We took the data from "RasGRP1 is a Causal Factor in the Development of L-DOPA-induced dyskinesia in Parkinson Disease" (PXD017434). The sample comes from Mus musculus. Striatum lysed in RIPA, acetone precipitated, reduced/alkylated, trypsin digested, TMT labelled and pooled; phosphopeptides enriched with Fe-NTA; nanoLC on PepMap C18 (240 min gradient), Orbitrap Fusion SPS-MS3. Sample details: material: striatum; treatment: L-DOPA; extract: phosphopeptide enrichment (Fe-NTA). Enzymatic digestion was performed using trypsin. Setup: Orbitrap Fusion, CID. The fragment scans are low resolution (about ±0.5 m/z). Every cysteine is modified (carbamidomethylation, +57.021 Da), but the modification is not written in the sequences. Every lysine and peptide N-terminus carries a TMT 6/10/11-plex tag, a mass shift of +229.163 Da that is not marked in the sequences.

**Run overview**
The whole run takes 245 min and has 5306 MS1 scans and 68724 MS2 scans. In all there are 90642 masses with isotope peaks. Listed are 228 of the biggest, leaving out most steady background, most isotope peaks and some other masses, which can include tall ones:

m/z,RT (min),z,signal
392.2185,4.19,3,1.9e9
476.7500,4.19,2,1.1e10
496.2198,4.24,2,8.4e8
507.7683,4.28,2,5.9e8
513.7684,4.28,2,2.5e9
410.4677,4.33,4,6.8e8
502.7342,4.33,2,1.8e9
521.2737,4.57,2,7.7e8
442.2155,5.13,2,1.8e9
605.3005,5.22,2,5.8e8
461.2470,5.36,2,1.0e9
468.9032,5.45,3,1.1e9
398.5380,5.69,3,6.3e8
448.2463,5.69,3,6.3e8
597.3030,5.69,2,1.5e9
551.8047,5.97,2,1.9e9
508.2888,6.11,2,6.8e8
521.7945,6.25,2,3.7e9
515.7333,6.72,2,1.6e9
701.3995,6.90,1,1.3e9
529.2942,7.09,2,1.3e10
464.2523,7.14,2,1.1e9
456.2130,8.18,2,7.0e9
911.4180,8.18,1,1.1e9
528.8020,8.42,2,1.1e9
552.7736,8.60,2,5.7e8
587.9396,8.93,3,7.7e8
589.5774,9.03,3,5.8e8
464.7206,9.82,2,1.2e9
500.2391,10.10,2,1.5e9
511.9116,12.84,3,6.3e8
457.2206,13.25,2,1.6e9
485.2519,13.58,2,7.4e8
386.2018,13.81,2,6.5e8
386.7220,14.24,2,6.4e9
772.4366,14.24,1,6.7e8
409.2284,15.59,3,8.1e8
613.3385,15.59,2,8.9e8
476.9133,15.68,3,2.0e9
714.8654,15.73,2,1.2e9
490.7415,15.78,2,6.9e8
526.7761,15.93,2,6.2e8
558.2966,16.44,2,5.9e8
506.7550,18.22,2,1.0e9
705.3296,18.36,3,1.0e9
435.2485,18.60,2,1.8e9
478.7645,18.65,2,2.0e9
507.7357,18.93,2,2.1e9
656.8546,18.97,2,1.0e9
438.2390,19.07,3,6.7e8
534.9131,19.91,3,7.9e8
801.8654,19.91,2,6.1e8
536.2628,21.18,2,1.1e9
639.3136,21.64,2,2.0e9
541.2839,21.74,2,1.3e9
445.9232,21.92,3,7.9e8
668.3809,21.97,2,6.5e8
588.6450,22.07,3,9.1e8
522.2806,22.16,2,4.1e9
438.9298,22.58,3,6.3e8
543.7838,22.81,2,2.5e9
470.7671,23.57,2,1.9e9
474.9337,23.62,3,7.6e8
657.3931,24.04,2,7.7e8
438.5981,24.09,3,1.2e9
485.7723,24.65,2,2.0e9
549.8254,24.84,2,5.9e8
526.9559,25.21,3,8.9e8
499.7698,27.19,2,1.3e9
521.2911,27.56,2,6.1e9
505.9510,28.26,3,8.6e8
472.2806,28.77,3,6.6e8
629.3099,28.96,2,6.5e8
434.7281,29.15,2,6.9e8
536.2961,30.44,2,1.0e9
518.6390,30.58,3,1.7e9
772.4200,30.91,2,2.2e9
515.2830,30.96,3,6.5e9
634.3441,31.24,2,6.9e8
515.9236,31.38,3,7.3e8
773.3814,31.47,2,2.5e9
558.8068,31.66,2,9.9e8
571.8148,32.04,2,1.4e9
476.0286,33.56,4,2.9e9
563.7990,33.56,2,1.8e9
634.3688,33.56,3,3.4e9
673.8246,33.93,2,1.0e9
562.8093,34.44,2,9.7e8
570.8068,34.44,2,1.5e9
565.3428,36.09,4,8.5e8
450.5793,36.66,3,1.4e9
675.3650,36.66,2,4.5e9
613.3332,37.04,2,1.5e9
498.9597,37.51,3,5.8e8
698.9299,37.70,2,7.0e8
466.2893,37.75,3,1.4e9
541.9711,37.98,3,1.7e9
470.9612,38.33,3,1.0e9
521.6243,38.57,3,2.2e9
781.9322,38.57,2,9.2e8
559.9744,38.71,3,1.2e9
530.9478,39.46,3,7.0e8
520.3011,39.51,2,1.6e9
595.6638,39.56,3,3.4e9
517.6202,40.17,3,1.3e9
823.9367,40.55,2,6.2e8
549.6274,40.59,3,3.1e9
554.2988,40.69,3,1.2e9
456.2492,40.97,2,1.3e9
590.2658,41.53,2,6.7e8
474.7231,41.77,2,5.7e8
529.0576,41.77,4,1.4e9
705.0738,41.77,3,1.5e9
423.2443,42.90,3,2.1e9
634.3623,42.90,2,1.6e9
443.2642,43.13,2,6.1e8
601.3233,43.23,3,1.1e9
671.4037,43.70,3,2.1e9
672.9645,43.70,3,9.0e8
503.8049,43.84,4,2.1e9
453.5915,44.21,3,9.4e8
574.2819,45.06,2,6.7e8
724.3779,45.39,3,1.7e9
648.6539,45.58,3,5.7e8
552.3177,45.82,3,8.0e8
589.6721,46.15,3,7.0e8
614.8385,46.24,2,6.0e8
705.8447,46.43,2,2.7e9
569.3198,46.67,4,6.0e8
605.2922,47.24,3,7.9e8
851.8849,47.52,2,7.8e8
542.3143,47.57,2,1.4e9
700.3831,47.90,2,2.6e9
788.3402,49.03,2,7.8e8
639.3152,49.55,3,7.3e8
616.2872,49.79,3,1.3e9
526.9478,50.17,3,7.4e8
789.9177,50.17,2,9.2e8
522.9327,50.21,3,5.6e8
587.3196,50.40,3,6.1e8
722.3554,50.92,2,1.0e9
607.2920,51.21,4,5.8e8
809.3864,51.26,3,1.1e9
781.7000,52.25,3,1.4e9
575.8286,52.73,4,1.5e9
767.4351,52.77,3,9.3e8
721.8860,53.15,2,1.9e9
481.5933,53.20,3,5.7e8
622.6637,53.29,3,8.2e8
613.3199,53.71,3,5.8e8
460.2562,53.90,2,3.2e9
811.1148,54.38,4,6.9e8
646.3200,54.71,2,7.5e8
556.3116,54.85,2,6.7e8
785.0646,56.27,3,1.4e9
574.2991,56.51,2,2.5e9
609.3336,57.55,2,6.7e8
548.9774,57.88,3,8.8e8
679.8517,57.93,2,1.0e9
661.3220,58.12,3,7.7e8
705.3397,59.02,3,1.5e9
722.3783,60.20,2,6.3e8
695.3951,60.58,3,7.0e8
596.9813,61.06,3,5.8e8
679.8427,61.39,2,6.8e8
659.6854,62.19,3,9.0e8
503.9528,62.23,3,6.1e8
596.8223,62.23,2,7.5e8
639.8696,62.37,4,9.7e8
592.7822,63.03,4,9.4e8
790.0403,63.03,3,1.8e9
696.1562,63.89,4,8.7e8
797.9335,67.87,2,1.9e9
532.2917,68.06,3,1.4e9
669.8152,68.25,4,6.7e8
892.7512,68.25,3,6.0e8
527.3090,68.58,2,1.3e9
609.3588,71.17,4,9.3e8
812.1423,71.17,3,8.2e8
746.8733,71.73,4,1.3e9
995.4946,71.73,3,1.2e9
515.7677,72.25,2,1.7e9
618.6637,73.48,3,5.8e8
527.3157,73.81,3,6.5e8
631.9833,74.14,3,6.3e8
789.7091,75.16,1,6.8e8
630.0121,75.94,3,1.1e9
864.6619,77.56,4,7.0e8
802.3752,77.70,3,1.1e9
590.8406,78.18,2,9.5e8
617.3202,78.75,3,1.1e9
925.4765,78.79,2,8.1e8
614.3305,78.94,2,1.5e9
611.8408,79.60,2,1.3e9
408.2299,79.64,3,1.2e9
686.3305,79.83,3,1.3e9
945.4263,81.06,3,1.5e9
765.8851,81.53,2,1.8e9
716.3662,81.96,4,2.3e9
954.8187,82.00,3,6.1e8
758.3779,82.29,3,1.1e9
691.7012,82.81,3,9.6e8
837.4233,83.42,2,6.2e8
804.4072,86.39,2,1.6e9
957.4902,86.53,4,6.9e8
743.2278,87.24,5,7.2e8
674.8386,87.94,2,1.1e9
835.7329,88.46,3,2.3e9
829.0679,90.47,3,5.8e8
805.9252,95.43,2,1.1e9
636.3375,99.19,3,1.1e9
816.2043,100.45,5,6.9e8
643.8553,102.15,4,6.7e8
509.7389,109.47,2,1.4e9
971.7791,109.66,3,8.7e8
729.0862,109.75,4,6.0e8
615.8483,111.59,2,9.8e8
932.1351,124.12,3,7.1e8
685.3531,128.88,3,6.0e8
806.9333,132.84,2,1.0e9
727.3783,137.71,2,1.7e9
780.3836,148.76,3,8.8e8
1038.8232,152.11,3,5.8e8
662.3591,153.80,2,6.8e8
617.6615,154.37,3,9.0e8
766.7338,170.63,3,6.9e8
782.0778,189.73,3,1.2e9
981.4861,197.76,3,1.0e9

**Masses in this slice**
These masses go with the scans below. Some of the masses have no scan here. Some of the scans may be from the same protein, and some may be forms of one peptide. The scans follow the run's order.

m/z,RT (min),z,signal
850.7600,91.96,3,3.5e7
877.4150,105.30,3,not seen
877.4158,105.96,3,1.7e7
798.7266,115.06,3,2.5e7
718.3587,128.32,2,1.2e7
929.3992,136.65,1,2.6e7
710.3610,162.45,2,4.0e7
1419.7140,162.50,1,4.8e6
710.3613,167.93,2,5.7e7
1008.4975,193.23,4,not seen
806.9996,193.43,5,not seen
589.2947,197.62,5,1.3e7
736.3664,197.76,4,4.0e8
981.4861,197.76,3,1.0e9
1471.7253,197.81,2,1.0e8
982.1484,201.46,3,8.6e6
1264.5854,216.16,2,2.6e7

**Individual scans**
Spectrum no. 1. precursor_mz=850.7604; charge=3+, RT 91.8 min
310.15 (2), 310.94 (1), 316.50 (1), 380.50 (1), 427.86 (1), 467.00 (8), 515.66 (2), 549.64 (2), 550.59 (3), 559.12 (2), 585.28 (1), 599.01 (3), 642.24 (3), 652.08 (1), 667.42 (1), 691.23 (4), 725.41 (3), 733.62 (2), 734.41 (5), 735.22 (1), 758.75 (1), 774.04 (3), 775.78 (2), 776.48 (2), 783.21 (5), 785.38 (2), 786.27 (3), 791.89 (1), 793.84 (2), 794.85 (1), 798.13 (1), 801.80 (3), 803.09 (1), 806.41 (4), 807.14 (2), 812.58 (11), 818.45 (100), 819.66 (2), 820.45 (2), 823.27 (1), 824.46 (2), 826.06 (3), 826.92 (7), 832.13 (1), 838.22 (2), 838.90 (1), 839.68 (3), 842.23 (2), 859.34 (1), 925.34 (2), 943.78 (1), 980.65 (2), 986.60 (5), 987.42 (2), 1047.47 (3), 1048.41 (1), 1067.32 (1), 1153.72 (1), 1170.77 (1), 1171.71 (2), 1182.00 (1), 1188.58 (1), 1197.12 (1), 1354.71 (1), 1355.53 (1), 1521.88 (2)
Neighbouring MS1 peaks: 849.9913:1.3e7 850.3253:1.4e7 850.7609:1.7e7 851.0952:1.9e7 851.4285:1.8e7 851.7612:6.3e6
Proposed peptide: MGPSSSPIPSPSPS[Phospho]PTDSKR
Probability correct: 80%
Other contenders: MGPSSSPIPSPS[Phospho]PSPTDSKR, probability 5%
Positional isomers that this scan does not fully resolve.
Peak labels, assuming the first:
mz,ion
467.00,y6++
599.01,y8++
691.23,y10++
774.04,y12-H2O++
776.48,b6
783.21,y12++
818.45,precursor-H3PO4+++
986.60,b8
987.42,b8 isotope

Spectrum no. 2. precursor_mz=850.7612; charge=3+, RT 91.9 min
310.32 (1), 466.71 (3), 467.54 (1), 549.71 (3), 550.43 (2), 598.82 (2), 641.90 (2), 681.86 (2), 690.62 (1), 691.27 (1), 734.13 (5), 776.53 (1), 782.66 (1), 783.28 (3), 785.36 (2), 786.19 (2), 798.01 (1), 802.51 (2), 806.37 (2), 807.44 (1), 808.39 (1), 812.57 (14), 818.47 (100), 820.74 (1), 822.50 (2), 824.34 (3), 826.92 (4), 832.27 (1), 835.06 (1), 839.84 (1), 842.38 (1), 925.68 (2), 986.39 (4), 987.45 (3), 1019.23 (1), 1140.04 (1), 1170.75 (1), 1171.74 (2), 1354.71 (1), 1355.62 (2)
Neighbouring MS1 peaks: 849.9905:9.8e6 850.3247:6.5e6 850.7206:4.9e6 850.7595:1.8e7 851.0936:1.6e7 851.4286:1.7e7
Proposed peptide: MGPSSSPIPSPSPS[Phospho]PTDSKR
Probability correct: 90%
Peak labels:
mz,ion
466.71,y6++
549.71,y8-H3PO4++
598.82,y8++
641.90,y10-H3PO4++
783.28,y12++
818.47,precursor-H3PO4+++
986.39,b8
987.45,b8 isotope
1354.71,b12

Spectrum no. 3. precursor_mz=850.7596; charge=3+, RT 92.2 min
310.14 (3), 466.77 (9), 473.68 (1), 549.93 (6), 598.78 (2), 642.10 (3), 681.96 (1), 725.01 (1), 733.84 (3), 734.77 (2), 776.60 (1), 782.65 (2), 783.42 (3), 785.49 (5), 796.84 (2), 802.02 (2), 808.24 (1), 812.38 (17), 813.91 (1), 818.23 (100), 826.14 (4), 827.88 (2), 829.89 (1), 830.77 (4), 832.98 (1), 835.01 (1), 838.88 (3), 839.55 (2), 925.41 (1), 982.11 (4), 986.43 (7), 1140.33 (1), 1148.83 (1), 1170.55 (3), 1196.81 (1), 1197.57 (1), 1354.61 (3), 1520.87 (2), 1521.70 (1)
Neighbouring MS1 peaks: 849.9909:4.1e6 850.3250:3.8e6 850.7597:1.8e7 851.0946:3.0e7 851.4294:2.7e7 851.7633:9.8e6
Same precursor as scan 2 and at about the same time. The peaks in common include that scan's b8, b12, y6++ and y8++.
Proposed peptide: MGPSSSPIPSPSPS[Phospho]PTDSKR
Probability correct: 90%
Peak labels:
mz,ion
310.14,y3++
466.77,y6++
549.93,y8-H3PO4++
598.78,y8++
733.84,y12-H3PO4++
782.65,y12++
818.23,precursor-H3PO4+++
838.88,y14-H3PO4++
986.43,b8
1170.55,b10
1354.61,b12

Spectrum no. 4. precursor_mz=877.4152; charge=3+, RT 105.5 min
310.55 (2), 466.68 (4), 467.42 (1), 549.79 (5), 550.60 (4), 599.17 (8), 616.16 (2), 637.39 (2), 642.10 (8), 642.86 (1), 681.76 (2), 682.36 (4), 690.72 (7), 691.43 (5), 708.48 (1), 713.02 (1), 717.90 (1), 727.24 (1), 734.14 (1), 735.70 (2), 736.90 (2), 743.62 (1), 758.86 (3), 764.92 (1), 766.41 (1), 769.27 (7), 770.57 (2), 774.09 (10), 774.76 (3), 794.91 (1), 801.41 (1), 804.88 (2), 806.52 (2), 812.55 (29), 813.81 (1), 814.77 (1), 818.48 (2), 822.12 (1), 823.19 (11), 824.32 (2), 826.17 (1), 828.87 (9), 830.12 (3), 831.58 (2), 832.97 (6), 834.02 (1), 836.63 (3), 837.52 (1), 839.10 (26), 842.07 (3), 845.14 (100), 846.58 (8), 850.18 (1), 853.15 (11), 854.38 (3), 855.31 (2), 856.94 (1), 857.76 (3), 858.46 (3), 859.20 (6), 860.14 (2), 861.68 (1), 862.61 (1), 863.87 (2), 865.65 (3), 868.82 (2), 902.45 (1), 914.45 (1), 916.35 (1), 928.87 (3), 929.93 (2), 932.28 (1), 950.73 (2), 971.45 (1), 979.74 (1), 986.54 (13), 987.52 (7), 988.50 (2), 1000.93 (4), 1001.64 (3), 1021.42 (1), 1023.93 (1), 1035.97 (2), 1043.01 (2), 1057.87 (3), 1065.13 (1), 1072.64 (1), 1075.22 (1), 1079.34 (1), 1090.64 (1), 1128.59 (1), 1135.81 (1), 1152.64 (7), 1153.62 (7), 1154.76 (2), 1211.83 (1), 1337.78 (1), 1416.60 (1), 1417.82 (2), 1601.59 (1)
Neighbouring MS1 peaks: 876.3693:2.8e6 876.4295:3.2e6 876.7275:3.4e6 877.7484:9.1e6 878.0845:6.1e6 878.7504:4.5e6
Against scan 2, the neutral mass is about 79.96 Da heavier. Shared peaks include that scan's b8, y6++ and y8++. Shifted by that mass, divided by the ion's charge: that scan's y12++ to 823.19.
Proposed peptide: MGPSSSPIPSPS[Phospho]PS[Phospho]PTDSKR
Probability correct: 50%
Other contenders: MGPSSSPIPS[Phospho]PSPS[Phospho]PTDSKR, probability 40%
Positional isomers that this scan does not fully resolve.
Peak labels, assuming the first:
mz,ion
466.68,y6++
549.79,y8-H3PO4++
599.17,y8++
642.10,y15-H2O+++
681.76,y10-H3PO4++
774.09,y12-H3PO4++ or y11++
818.48,y5-NH3
823.19,y12++
845.14,precursor-H3PO4+++
986.54,b8
987.52,b8 isotope
1000.93,b18-H3PO4++
1001.64,y7-H3PO4
1152.64,b10-H2O

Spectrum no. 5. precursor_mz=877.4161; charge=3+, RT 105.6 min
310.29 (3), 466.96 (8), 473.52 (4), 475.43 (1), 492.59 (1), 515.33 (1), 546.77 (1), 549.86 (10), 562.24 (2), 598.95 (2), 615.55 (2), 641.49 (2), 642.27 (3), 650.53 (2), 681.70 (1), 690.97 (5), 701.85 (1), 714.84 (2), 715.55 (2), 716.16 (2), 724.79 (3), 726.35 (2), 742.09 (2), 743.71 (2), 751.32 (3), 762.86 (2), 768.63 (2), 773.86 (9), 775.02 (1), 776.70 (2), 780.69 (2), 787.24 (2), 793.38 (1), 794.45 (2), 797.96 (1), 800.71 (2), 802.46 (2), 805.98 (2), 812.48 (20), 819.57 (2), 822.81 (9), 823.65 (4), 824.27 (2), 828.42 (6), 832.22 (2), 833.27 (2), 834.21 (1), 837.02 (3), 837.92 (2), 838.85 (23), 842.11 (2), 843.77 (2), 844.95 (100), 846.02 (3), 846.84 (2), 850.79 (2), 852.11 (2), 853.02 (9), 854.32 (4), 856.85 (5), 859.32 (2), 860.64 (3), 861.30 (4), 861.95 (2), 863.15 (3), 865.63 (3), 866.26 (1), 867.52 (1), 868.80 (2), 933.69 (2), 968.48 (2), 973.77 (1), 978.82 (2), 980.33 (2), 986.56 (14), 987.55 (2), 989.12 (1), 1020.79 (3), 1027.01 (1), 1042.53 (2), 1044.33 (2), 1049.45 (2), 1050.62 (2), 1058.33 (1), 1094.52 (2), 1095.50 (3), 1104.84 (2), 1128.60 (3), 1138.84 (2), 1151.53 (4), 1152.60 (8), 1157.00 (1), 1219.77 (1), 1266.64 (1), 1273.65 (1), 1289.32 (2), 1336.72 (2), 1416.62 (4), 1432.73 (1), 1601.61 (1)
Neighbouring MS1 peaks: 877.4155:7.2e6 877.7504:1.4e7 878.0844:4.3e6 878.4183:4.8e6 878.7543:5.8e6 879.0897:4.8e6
Relative to scan 2, the neutral mass is about 79.96 Da heavier. Shared peaks include scan 2's b8 and y6++. Shifted by that mass, divided by the ion's charge: that scan's y12++ to 822.81.
Proposed peptide: MGPSSSPIPS[Phospho]PSPS[Phospho]PTDSKR
Probability correct: 80%
Other contenders: MGPSSSPIPS[Phospho]PS[Phospho]PSPTDSKR, probability 10%
Positional isomers that this scan does not fully resolve.
Peak labels, assuming the first:
mz,ion
310.29,y3++
466.96,y6++
549.86,y8-H3PO4++
690.97,y10++
773.86,y12-H3PO4++
822.81,y12++
844.95,precursor-H3PO4+++
968.48,b8-H2O
986.56,b8
987.55,b8 isotope
1152.60,b10-H3PO4
1336.72,b12-H3PO4
1416.62,b12-H2O

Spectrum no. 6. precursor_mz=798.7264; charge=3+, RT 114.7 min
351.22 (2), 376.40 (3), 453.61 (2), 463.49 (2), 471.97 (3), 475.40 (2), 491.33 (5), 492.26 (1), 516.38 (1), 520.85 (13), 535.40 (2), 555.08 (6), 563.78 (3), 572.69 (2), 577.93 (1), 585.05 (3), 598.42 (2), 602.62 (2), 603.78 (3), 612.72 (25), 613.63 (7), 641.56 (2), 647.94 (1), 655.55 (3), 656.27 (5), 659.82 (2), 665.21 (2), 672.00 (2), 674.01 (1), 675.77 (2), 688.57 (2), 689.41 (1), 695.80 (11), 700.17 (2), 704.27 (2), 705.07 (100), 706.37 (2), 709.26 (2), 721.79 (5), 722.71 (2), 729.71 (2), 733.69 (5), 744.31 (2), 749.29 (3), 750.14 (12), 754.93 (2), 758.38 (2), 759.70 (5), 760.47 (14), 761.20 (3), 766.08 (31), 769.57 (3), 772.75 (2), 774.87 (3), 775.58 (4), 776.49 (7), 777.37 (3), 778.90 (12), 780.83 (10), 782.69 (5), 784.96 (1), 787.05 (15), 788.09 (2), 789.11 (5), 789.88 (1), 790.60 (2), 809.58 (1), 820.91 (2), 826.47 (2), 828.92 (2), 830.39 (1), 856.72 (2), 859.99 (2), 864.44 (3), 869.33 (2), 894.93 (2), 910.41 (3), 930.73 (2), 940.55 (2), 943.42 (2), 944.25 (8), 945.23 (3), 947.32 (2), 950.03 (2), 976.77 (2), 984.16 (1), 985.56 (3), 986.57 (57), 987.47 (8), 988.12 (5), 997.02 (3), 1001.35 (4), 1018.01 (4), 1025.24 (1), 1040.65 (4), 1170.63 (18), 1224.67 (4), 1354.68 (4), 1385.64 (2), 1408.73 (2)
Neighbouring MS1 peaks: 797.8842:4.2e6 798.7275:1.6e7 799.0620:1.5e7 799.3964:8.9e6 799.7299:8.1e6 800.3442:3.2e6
Compared with scan 3, this peptide measures about 156.10 Da lighter. Recurring here: scan 3's b8, b10 and b12. Shifted by that mass, divided by the ion's charge: that scan's y8++ to 520.85 (y7++ here), y12++ to 705.07 (y11++ here).
Proposed peptide: MGPSSSPIPSPSPS[Phospho]PTDSK
Probability correct: 70%
Other contenders: MGPSSSPIPSPSPSPT[Phospho]DSK, probability 20%; MGPSSSPIPSPSPSPTDS[Phospho]K, probability 5%
Positional isomers that this scan does not fully resolve.
Peak labels, assuming the first:
mz,ion
376.40,y1
463.49,y2
471.97,y7-H3PO4++
520.85,y7++
612.72,y9++
695.80,y11-H2O++
705.07,y11++
766.08,precursor-H3PO4+++
859.99,b16-H3PO4++
943.42,y6
986.57,b8
987.47,b8 isotope
1040.65,y7
1170.63,b10
1224.67,y9
1354.68,b12

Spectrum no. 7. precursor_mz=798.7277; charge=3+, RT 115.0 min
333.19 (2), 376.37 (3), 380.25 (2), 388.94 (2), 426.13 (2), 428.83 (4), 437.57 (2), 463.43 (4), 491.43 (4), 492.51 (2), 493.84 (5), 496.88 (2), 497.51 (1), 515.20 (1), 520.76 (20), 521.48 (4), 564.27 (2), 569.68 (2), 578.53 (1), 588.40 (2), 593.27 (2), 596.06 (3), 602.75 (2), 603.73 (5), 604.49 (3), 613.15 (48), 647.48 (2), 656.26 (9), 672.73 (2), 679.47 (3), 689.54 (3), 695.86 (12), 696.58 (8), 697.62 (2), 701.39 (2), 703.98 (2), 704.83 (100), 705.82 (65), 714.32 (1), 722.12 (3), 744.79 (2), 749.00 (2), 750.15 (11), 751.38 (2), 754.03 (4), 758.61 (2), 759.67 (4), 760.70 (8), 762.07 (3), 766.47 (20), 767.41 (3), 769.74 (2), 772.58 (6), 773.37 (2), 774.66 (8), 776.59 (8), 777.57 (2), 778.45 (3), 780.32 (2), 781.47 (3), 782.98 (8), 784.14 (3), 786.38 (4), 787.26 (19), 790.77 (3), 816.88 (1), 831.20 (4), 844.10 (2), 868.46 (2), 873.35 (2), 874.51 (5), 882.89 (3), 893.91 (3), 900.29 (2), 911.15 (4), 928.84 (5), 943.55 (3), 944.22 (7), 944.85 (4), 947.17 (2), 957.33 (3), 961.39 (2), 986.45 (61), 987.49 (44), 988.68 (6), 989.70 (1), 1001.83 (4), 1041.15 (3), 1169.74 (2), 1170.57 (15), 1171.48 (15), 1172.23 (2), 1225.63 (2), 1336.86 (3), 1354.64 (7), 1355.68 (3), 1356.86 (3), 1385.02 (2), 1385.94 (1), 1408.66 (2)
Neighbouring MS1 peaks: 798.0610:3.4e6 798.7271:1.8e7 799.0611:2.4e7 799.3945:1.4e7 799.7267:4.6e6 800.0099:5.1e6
Relative to scan 3, this peptide measures about 156.10 Da lighter. Recurring here: scan 3's b8, b10 and b12. Moved by the same mass, divided by the ion's charge: scan 3's y8++ to 520.76 (y7++ here), y12++ to 704.83 (y11++ here).
Proposed peptide: MGPSSSPIPSPSPS[Phospho]PTDSK
Probability correct: 80%
Other contenders: MGPSSSPIPSPSPSPT[Phospho]DSK, probability 15%
Positional isomers that this scan does not fully resolve.
Peak labels, assuming the first:
mz,ion
376.37,y1
520.76,y7++
613.15,y9++
656.26,y10++
679.47,y4
695.86,y11-H2O++
696.58,y11-NH3++
704.83,y11++
766.47,precursor-H3PO4+++
943.55,y6
986.45,b8
987.49,b8 isotope
1170.57,b10
1354.64,b12
1355.68,b12 isotope
1408.66,y11

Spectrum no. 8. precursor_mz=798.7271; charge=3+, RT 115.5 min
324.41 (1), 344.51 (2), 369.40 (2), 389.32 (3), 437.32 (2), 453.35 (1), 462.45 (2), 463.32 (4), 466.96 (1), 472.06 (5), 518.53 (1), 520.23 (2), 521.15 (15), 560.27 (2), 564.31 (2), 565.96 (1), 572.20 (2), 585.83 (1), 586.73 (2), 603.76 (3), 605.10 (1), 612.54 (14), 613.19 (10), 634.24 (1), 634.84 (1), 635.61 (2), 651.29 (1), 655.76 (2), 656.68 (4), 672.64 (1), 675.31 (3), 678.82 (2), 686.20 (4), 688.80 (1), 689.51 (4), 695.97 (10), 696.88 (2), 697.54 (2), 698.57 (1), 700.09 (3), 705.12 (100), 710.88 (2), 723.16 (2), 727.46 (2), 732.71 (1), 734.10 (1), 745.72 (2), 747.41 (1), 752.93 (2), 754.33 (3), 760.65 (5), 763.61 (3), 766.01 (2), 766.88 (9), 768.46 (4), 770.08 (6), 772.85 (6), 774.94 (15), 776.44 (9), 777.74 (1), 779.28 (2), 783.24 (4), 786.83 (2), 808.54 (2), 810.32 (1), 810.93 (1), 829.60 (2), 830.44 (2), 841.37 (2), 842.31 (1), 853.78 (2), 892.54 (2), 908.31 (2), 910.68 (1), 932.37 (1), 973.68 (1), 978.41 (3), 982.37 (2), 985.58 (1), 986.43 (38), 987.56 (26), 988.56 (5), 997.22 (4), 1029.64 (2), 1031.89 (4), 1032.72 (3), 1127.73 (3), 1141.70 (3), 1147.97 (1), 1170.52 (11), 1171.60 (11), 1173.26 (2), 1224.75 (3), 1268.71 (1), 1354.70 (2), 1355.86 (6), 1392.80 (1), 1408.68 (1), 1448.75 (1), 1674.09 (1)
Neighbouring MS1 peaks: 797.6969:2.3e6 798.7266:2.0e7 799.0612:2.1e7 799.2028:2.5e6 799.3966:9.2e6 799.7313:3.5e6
Relative to scan 3, this peptide measures about 156.10 Da lighter. The peaks in common include that scan's b8 and b10. Moved by the same mass, divided by the ion's charge: scan 3's y8++ to 521.15 (y7++ here).
Proposed peptide: MGPSSSPIPSPSPS[Phospho]PTDSK
Probability correct: 75%
Other contenders: MGPSSSPIPSPSPSPT[Phospho]DSK, probability 20%
Positional isomers that this scan does not fully resolve.
Peak labels, assuming the first:
mz,ion
463.32,y2
521.15,y7++
603.76,y9-H2O++
612.54,y9++
655.76,y11-H3PO4++
689.51,b5
695.97,y11-H2O++
705.12,y11++
776.44,y5 or b6
986.43,b8
987.56,b8 isotope
1170.52,b10
1224.75,y9

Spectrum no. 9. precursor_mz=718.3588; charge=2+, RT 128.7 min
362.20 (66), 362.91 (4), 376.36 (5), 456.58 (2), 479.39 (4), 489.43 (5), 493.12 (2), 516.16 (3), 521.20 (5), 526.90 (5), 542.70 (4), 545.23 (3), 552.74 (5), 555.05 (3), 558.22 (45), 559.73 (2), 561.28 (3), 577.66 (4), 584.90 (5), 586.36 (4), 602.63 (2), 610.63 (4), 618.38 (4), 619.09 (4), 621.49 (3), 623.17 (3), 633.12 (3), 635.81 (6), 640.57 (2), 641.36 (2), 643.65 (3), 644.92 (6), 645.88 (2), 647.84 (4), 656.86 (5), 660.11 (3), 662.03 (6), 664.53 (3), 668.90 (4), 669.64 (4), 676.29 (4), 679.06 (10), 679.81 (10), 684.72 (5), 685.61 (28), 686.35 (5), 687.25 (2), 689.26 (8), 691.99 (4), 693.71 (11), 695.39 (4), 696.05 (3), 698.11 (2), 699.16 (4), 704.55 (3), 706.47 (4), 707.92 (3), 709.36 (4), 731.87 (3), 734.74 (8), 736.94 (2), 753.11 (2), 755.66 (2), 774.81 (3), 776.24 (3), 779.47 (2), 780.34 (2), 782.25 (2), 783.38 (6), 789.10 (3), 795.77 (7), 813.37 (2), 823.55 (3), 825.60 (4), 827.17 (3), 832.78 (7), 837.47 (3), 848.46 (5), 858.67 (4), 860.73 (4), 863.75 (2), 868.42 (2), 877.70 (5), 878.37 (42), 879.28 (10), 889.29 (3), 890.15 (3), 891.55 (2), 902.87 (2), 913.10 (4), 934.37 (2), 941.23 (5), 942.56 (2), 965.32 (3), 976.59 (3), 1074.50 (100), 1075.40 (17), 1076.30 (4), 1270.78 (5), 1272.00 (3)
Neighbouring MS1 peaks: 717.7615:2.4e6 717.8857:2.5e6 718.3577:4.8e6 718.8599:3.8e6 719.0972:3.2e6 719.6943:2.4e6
Proposed peptide: SPTS[Phospho]PVPVPVM[Oxidation]
Probability correct: 60%
Other contenders: S[Phospho]PTSPVPVPVM[Oxidation], probability 15%; SPT[Phospho]SPVPVPVM[Oxidation], probability 10%
Positional isomers that this scan does not fully resolve.
Peak labels, assuming the first:
mz,ion
362.20,y3
558.22,y5
779.47,b5
780.34,b6-H3PO4
823.55,y8-H3PO4
878.37,b6
879.28,b6 isotope
976.59,b8-H3PO4
1074.50,b8
1075.40,b8 isotope

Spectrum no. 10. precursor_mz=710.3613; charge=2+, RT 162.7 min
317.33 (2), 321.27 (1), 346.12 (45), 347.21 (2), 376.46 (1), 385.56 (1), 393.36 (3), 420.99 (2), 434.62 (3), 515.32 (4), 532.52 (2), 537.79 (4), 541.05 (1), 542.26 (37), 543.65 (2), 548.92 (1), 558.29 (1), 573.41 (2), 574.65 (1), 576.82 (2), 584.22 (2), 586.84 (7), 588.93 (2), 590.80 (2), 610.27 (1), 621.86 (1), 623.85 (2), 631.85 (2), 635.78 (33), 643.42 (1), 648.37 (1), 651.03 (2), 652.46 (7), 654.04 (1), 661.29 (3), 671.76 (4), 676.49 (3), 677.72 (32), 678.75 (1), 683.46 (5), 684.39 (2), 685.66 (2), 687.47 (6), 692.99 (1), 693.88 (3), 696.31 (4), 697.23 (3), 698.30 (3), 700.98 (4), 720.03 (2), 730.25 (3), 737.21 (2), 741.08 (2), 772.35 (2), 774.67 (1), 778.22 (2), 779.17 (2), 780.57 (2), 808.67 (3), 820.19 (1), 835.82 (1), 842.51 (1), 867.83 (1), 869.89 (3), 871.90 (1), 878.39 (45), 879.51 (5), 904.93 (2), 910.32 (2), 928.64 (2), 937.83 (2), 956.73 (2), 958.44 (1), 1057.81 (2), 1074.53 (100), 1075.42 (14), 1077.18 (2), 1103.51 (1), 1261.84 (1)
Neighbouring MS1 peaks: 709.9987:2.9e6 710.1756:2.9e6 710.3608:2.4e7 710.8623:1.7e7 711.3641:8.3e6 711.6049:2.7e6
Proposed peptide: SPTS[Phospho]PVPVPVM
Probability correct: 98%
Peak labels:
mz,ion
346.12,y3
515.32,b3
542.26,y5
584.22,b4-H3PO4
780.57,b6-H3PO4
878.39,b6
879.51,b6 isotope
1074.53,b8
1075.42,b8 isotope

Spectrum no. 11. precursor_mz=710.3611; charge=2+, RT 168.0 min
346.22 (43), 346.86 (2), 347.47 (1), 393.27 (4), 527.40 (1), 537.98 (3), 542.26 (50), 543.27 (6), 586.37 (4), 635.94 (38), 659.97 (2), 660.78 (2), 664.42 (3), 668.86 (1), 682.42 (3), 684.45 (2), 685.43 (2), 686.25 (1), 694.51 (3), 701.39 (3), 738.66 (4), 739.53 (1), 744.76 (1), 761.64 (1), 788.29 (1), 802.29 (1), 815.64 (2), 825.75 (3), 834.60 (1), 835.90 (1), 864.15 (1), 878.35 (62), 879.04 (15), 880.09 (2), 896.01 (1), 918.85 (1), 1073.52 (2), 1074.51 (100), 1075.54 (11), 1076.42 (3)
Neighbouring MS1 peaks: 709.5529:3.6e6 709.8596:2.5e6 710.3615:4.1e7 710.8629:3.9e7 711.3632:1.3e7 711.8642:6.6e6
Proposed peptide: S[Phospho]PTSPVPVPVM
Probability correct: 45%
Other contenders: SPTS[Phospho]PVPVPVM, probability 40%; SPT[Phospho]SPVPVPVM, probability 10%
Positional isomers that this scan does not fully resolve.
Peak labels, assuming the first:
mz,ion
346.22,y3
542.26,y5
543.27,y5 isotope
664.42,b4-H2O
682.42,b4
701.39,precursor-H2O++
738.66,y7
739.53,y7 isotope
878.35,b6
1074.51,b8
1075.54,b8 isotope

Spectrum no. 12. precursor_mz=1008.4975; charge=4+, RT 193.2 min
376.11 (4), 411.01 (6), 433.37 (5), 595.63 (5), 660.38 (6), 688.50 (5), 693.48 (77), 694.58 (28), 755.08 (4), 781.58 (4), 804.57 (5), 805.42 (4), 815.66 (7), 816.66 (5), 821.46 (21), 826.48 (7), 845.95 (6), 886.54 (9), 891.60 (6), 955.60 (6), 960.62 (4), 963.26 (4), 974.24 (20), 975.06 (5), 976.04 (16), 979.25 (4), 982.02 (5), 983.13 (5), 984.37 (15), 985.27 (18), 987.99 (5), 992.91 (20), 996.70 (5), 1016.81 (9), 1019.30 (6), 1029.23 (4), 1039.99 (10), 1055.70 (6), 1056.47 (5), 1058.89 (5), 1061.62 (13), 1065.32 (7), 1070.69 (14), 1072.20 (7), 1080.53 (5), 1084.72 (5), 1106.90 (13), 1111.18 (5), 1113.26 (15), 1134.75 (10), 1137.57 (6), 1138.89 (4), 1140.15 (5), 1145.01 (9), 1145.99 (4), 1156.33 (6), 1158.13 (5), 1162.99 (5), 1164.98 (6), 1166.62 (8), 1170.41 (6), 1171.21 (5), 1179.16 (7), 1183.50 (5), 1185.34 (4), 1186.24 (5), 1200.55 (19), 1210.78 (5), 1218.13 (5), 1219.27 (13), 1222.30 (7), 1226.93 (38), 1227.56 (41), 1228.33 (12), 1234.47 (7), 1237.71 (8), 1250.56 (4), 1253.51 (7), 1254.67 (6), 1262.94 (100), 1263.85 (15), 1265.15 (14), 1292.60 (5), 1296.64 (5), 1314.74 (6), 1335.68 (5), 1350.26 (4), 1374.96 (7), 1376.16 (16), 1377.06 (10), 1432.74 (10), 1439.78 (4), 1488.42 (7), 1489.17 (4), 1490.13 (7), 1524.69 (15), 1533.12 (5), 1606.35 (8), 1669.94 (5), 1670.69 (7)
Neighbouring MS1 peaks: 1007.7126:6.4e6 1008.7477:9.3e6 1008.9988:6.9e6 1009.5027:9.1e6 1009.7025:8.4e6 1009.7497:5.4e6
Proposed peptide: ENVFPGSTTRTFCGT[Phospho]PDYIAPEIIAYQPYGK
Probability correct: 65%
Other contenders: ENVFPGSTTRT[Phospho]FCGTPDYIAPEIIAYQPYGK, probability 15%; ENVFPGSTT[Phospho]RTFCGTPDYIAPEIIAYQPYGK, probability 10%
Positional isomers that this scan does not fully resolve.
Peak labels, assuming the first:
mz,ion
433.37,y2
693.48,y4
694.58,y4 isotope
821.46,y5
960.62,b7
974.24,b15-H2O++
1039.99,b17-H3PO4++ or y26-H3PO4+++
1055.70,y7
1061.62,b8
1226.93,b19++
1262.94,b20++
1439.78,b24-H3PO4++
1524.69,b25++

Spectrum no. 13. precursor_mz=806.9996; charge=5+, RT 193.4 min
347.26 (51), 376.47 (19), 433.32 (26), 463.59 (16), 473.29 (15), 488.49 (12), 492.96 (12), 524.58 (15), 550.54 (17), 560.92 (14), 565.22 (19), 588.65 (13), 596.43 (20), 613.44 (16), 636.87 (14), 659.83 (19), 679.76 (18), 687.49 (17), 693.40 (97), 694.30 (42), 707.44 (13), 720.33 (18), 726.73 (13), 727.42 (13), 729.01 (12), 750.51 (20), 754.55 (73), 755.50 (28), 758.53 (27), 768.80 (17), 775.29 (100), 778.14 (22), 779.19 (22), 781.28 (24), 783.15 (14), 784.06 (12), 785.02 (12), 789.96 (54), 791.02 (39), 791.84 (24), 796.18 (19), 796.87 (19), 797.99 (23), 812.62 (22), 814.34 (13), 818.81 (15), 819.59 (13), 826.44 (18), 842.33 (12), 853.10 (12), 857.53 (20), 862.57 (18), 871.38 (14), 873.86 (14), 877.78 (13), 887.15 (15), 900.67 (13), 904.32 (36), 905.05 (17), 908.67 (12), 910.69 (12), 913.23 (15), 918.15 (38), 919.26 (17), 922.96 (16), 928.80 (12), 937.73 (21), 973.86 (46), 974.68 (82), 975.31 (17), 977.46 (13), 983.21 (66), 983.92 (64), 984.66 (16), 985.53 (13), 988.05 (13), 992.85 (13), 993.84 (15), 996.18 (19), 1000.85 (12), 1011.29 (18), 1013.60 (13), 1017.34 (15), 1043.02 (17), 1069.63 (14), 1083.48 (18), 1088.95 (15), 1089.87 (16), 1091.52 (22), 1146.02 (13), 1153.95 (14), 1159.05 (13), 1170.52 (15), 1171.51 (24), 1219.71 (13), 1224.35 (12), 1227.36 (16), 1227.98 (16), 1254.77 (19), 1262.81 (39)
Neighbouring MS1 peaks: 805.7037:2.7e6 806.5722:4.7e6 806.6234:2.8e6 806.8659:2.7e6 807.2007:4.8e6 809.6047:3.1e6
Proposed peptide: ENVFPGSTTRTFCGT[Phospho]PDYIAPEIIAYQPYGK
Probability correct: 70%
Other contenders: ENVFPGS[Phospho]TTRTFCGTPDYIAPEIIAYQPYGK, probability 10%
Positional isomers that this scan does not fully resolve.
Peak labels, assuming the first:
mz,ion
347.26,y4++
376.47,y1
433.32,y2
473.29,b2
596.43,y3
693.40,y4
694.30,y4 isotope
754.55,y11++
789.96,y12++
983.21,b15++
984.66,y6
1088.95,b17++
1170.52,b18++
1227.36,b19++
1262.81,b20++

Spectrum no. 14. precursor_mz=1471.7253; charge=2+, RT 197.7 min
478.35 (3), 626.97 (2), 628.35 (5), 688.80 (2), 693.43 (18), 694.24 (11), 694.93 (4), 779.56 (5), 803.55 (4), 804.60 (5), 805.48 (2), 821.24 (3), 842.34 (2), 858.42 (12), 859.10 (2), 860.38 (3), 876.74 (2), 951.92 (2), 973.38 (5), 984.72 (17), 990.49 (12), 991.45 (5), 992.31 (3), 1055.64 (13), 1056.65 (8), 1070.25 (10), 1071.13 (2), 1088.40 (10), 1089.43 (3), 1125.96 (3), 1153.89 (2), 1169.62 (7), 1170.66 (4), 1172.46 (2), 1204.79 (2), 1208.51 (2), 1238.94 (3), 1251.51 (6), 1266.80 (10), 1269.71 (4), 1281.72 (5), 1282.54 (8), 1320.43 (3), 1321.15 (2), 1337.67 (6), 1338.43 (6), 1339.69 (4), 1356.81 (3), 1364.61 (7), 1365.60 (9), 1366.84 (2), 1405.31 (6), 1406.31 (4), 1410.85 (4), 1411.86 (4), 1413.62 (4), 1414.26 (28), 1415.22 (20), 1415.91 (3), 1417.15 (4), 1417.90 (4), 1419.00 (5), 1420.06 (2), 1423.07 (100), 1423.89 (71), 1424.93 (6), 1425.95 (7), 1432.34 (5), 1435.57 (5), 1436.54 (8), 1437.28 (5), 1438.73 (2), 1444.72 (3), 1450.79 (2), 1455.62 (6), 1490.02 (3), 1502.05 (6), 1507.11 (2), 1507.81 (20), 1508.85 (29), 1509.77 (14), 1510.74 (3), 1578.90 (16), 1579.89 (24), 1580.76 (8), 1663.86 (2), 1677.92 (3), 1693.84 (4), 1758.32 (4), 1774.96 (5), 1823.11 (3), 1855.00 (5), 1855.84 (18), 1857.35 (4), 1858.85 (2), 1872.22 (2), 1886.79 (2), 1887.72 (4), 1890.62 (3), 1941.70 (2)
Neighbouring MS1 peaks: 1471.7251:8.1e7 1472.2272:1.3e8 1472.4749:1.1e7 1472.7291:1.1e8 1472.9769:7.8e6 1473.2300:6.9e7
Proposed peptide: TFCGT[Phospho]PDYIAPEIIAYQPYGK
Probability correct: 95%
Peak labels:
mz,ion
478.35,b2
693.43,y4
694.24,y4 isotope
803.55,y5-H2O
858.42,b5-H2O
973.38,b6
984.72,y6
990.49,b7-H3PO4
991.45,b7-H3PO4 isotope
1055.64,y7
1056.65,y7 isotope
1088.40,b7
1089.43,b7 isotope
1251.51,b8
1266.80,b9-H3PO4
1281.72,y9
1337.67,b10-H3PO4
1364.61,b9
1410.85,y10
1423.07,precursor-H3PO4++
1435.57,b10
1507.81,y11
1578.90,y12
1774.96,b13
1855.00,y14

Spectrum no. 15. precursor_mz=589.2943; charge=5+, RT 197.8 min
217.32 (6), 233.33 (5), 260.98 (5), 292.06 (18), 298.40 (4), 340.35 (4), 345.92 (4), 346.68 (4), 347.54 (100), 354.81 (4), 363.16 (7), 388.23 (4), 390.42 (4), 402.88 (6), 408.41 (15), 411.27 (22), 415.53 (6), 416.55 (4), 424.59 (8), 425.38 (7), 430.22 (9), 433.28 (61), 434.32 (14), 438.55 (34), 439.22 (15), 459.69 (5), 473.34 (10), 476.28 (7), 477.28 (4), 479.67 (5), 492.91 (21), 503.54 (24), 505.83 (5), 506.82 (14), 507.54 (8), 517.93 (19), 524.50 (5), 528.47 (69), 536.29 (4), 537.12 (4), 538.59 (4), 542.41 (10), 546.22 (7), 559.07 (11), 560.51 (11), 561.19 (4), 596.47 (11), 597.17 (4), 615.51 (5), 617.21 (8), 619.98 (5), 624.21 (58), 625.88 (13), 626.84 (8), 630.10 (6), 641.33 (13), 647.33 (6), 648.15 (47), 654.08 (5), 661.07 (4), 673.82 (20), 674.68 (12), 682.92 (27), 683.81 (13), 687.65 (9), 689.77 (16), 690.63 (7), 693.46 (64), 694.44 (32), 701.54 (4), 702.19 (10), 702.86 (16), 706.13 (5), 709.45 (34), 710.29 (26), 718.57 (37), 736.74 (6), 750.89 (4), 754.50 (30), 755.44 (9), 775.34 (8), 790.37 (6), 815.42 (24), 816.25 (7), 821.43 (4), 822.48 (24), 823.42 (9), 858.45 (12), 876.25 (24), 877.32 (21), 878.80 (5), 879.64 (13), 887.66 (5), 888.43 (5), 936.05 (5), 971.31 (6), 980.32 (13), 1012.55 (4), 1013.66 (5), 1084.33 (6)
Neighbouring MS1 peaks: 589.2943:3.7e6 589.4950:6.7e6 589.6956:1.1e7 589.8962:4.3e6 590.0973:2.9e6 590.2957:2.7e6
Proposed peptide: TFCGTPDY[Phospho]IAPEIIAYQPYGK
Probability correct: 45%
Other contenders: TFCGT[Phospho]PDYIAPEIIAYQPYGK, probability 35%; T[Phospho]FCGTPDYIAPEIIAYQPYGK, probability 15%
Positional isomers that this scan does not fully resolve.
Peak labels, assuming the first:
mz,ion
347.54,y4++
411.27,y5++
433.28,y2
434.32,y2 isotope
492.91,y6++
528.47,y7++
596.47,y3
641.33,y9++
693.46,y4
694.44,y4 isotope
706.13,y10++
709.45,b10-H2O++
718.57,b10++
754.50,y11++
821.43,y5
822.48,b12-H2O++

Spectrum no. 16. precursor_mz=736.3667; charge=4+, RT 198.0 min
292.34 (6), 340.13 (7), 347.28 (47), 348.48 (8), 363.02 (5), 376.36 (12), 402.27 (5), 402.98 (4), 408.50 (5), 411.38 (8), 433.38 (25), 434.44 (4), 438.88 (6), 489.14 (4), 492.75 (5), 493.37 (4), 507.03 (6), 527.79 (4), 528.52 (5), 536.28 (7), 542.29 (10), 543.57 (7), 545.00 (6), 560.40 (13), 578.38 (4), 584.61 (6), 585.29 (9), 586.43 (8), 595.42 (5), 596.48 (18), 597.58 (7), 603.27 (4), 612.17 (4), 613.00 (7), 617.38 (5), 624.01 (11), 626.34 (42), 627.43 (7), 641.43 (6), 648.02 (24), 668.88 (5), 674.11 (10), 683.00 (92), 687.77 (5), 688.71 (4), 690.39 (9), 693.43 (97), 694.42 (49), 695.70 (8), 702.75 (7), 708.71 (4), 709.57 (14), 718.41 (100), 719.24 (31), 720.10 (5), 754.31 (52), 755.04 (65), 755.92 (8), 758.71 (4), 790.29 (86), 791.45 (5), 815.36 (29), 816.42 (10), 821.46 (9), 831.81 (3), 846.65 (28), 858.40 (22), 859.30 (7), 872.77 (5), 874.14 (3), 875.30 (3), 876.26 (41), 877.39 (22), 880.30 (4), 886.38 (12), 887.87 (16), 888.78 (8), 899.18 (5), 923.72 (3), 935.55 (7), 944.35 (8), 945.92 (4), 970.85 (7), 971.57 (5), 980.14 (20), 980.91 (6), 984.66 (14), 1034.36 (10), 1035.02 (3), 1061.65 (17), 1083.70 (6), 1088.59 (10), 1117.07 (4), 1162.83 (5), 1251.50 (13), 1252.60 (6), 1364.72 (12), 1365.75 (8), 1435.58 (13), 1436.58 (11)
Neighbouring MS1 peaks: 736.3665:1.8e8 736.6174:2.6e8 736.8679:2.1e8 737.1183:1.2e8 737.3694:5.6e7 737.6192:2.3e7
Same neutral mass as scan 14, at another charge and at about the same time. The peaks in common include scan 14's b7, b8, b9, b10, y4 and y6.
Proposed peptide: TFCGT[Phospho]PDYIAPEIIAYQPYGK
Probability correct: 80%
Other contenders: TFCGTPDY[Phospho]IAPEIIAYQPYGK, probability 15%
Positional isomers that this scan does not fully resolve.
Peak labels, assuming the first:
mz,ion
347.28,y4++
376.36,y1
433.38,y2
434.44,y2 isotope
578.38,y3-H2O
596.48,y3
597.58,y3 isotope
626.34,b8++
683.00,b9++
693.43,y4
694.42,y4 isotope
709.57,b10-H2O++
718.41,b10++
754.31,y11++
790.29,y12++
821.46,y5
846.65,y13++
858.40,b5-H2O
859.30,b5-H2O isotope
876.26,b5
877.39,b5 isotope
887.87,b13++
980.14,b15++
984.66,y6
1034.36,y16++
1061.65,b16++
1088.59,b7
1251.50,b8
1252.60,b8 isotope
1364.72,b9
1365.75,b9 isotope
1435.58,b10
1436.58,b10 isotope

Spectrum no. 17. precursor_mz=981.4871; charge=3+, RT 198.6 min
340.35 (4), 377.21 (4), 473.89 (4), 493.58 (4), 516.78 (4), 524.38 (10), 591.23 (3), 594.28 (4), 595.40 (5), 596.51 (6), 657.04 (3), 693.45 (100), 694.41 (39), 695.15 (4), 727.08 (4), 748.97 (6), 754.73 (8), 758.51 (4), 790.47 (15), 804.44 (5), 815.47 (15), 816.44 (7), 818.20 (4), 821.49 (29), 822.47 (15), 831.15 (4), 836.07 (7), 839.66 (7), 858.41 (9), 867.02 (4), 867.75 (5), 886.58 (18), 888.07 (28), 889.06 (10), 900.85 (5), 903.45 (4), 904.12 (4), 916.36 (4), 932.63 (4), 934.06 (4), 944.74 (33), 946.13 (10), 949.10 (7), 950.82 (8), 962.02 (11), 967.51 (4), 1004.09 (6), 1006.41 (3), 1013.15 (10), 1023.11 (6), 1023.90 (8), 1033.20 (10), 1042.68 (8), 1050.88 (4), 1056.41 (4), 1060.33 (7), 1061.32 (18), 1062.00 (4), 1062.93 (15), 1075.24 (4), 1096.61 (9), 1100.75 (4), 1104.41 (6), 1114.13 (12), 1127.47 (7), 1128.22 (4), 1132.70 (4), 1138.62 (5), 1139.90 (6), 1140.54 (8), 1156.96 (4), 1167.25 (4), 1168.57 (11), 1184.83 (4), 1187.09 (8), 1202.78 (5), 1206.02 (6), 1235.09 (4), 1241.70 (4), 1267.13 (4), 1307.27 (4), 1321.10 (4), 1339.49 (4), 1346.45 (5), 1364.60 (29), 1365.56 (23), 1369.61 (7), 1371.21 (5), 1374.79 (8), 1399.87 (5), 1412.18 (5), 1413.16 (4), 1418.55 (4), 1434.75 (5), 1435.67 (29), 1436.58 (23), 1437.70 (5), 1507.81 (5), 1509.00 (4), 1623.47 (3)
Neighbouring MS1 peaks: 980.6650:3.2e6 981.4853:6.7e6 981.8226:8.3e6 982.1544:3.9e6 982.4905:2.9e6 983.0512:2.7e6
The same neutral mass as scan 14, in a different charge state. Shared peaks include that scan's b9, b10, y4 and y11.
Proposed peptide: TFCGT[Phospho]PDYIAPEIIAYQPYGK
Probability correct: 70%
Other contenders: TFCGTPDY[Phospho]IAPEIIAYQPYGK, probability 15%
Positional isomers that this scan does not fully resolve.
Peak labels, assuming the first:
mz,ion
596.51,y3
693.45,y4
694.41,y4 isotope
804.44,y5-NH3
821.49,y5
822.47,y5 isotope
858.41,b5-H2O
888.07,b13++
944.74,b14++
967.51,y6-NH3
1061.32,b16++
1168.57,y8
1235.09,b20-H3PO4++
1364.60,b9
1365.56,b9 isotope
1434.75,b11-H3PO4
1435.67,b10
1436.58,b10 isotope
1507.81,y11
1509.00,y11 isotope

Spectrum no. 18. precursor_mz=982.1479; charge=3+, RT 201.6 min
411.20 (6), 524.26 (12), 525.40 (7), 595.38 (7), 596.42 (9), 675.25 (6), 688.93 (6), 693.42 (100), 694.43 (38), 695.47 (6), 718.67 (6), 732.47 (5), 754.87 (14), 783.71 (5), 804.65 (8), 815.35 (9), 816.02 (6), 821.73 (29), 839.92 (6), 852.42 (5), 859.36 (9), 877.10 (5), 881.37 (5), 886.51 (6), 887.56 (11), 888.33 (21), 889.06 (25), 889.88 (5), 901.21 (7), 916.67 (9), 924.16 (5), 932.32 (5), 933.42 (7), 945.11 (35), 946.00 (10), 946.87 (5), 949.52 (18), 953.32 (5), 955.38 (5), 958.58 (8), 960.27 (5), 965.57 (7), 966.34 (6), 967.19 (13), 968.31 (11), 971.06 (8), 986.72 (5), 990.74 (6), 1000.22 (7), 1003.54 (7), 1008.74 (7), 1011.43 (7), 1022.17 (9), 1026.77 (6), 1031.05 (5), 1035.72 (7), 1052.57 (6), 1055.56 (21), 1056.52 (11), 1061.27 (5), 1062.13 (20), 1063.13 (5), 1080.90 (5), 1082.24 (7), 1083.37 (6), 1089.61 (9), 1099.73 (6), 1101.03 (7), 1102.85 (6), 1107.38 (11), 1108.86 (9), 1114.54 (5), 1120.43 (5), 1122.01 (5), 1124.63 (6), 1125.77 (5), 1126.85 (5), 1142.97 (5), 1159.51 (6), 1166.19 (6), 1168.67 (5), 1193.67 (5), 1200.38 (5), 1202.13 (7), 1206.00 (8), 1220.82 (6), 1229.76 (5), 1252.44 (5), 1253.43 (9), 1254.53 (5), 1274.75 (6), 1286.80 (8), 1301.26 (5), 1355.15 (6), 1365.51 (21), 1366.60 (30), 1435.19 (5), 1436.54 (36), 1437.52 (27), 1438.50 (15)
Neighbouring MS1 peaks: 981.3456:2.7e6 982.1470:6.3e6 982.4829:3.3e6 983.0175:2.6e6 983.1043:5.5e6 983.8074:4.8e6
Proposed peptide: TFCGTPDY[Phospho]IAPEIIAYQPYGK with an M+2 precursor
Probability correct: 25%
Other contenders: TFCGT[Phospho]PDYIAPEIIAYQPYGK with an M+2 precursor, probability 15%
Positional isomers that this scan does not fully resolve.
Peak labels, assuming the first:
mz,ion
596.42,y3
693.42,y4
694.43,y4 isotope
754.87,y11++
888.33,b13++
971.06,b15-H2O++
1055.56,y7
1056.52,y7 isotope
1124.63,y17++
1168.67,y8

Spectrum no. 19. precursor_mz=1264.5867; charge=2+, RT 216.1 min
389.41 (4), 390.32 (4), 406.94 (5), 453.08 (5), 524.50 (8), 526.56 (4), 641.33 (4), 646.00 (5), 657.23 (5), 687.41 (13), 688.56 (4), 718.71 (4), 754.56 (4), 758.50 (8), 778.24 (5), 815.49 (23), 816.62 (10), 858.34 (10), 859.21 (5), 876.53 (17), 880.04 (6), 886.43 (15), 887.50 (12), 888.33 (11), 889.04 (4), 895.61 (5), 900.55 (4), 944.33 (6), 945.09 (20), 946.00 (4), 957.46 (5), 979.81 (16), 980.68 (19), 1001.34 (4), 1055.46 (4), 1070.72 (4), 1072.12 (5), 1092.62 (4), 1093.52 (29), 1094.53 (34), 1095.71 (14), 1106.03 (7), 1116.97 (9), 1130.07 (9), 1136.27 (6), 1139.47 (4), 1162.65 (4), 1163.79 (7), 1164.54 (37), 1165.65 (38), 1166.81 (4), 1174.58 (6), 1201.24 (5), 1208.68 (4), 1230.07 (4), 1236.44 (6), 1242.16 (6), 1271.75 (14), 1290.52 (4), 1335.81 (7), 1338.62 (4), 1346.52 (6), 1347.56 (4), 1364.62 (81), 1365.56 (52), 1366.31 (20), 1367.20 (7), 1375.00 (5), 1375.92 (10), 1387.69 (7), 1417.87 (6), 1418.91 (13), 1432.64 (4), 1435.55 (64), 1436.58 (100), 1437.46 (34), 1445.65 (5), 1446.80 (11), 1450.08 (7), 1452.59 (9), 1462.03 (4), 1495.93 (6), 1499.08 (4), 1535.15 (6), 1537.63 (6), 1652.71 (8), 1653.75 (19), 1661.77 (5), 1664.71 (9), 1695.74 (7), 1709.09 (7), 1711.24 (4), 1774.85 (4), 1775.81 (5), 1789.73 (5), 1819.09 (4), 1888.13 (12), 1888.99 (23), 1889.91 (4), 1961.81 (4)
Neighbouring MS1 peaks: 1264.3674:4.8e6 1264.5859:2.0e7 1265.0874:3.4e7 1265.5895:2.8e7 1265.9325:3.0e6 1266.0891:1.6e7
Proposed peptide: TFCGT[Phospho]PDYIAPEIIAYQPY
Probability correct: 30%
Other contenders: TFCGTPDY[Phospho]IAPEIIAYQPY, probability 20%
Positional isomers that this scan does not fully resolve.
Peak labels, assuming the first:
mz,ion
641.33,y5
754.56,y6
778.24,b5-H3PO4
858.34,b5-H2O
859.21,b5-H2O isotope
876.53,b5
1093.52,y9
1164.54,y10
1346.52,b9-H2O
1347.56,b9-H2O isotope
1364.62,b9
1365.56,b9 isotope
1435.55,b10
1652.71,y14
1661.77,b12
1774.85,b13
1775.81,b13 isotope
1789.73,b14-H3PO4
1888.13,b14

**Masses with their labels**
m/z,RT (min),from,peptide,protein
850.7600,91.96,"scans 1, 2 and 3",MGPSSSPIPSPSPS[Phospho]PTDSKR,Prkcg
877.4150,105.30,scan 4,MGPSSSPIPSPS[Phospho]PS[Phospho]PTDSKR (site uncertain),Prkcg
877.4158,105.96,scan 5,MGPSSSPIPS[Phospho]PSPS[Phospho]PTDSKR (site uncertain),Prkcg
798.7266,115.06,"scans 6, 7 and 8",MGPSSSPIPSPSPS[Phospho]PTDSK (site uncertain),Prkcg
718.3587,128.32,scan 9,SPTS[Phospho]PVPVPVM[Oxidation] (site uncertain),Prkcg
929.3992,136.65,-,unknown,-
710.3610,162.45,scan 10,SPTS[Phospho]PVPVPVM,Prkcg
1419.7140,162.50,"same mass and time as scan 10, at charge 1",SPTS[Phospho]PVPVPVM,Prkcg
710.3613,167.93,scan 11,S[Phospho]PTSPVPVPVM (site uncertain),Prkcg
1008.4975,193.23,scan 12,ENVFPGSTTRTFCGT[Phospho]PDYIAPEIIAYQPYGK (site uncertain),Prkcg
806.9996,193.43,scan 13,ENVFPGSTTRTFCGT[Phospho]PDYIAPEIIAYQPYGK (site uncertain),Prkcg
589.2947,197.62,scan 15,TFCGTPDY[Phospho]IAPEIIAYQPYGK (site uncertain),Prkcg (or a close relative)
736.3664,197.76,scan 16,TFCGT[Phospho]PDYIAPEIIAYQPYGK (site uncertain),Prkcg (or a close relative)
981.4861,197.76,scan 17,TFCGT[Phospho]PDYIAPEIIAYQPYGK (site uncertain),Prkcg (or a close relative)
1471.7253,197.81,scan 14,TFCGT[Phospho]PDYIAPEIIAYQPYGK,Prkcg (or a close relative)
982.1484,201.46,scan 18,TFCGTPDY[Phospho]IAPEIIAYQPYGK with an M+2 precursor (only a guess),"Prkcg (or a close relative), if the peptide is right"
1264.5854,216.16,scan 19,TFCGT[Phospho]PDYIAPEIIAYQPY (only a guess),"Prkcg (or a close relative), if the peptide is right"

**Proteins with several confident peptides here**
- Scans 1, 2, 3, 4, 5, 6, 7, 8, 9, 10, 11, 12, 13, 14, 15, 16 and 17: 5 peptides of Protein kinase C gamma type (Prkcg, P63318). These scans cover residues 317-336, 504-534 and 687-697 of its 697 residues. 1 of the peptides could also come from a close relative. Scans 18 and 19 may belong here too.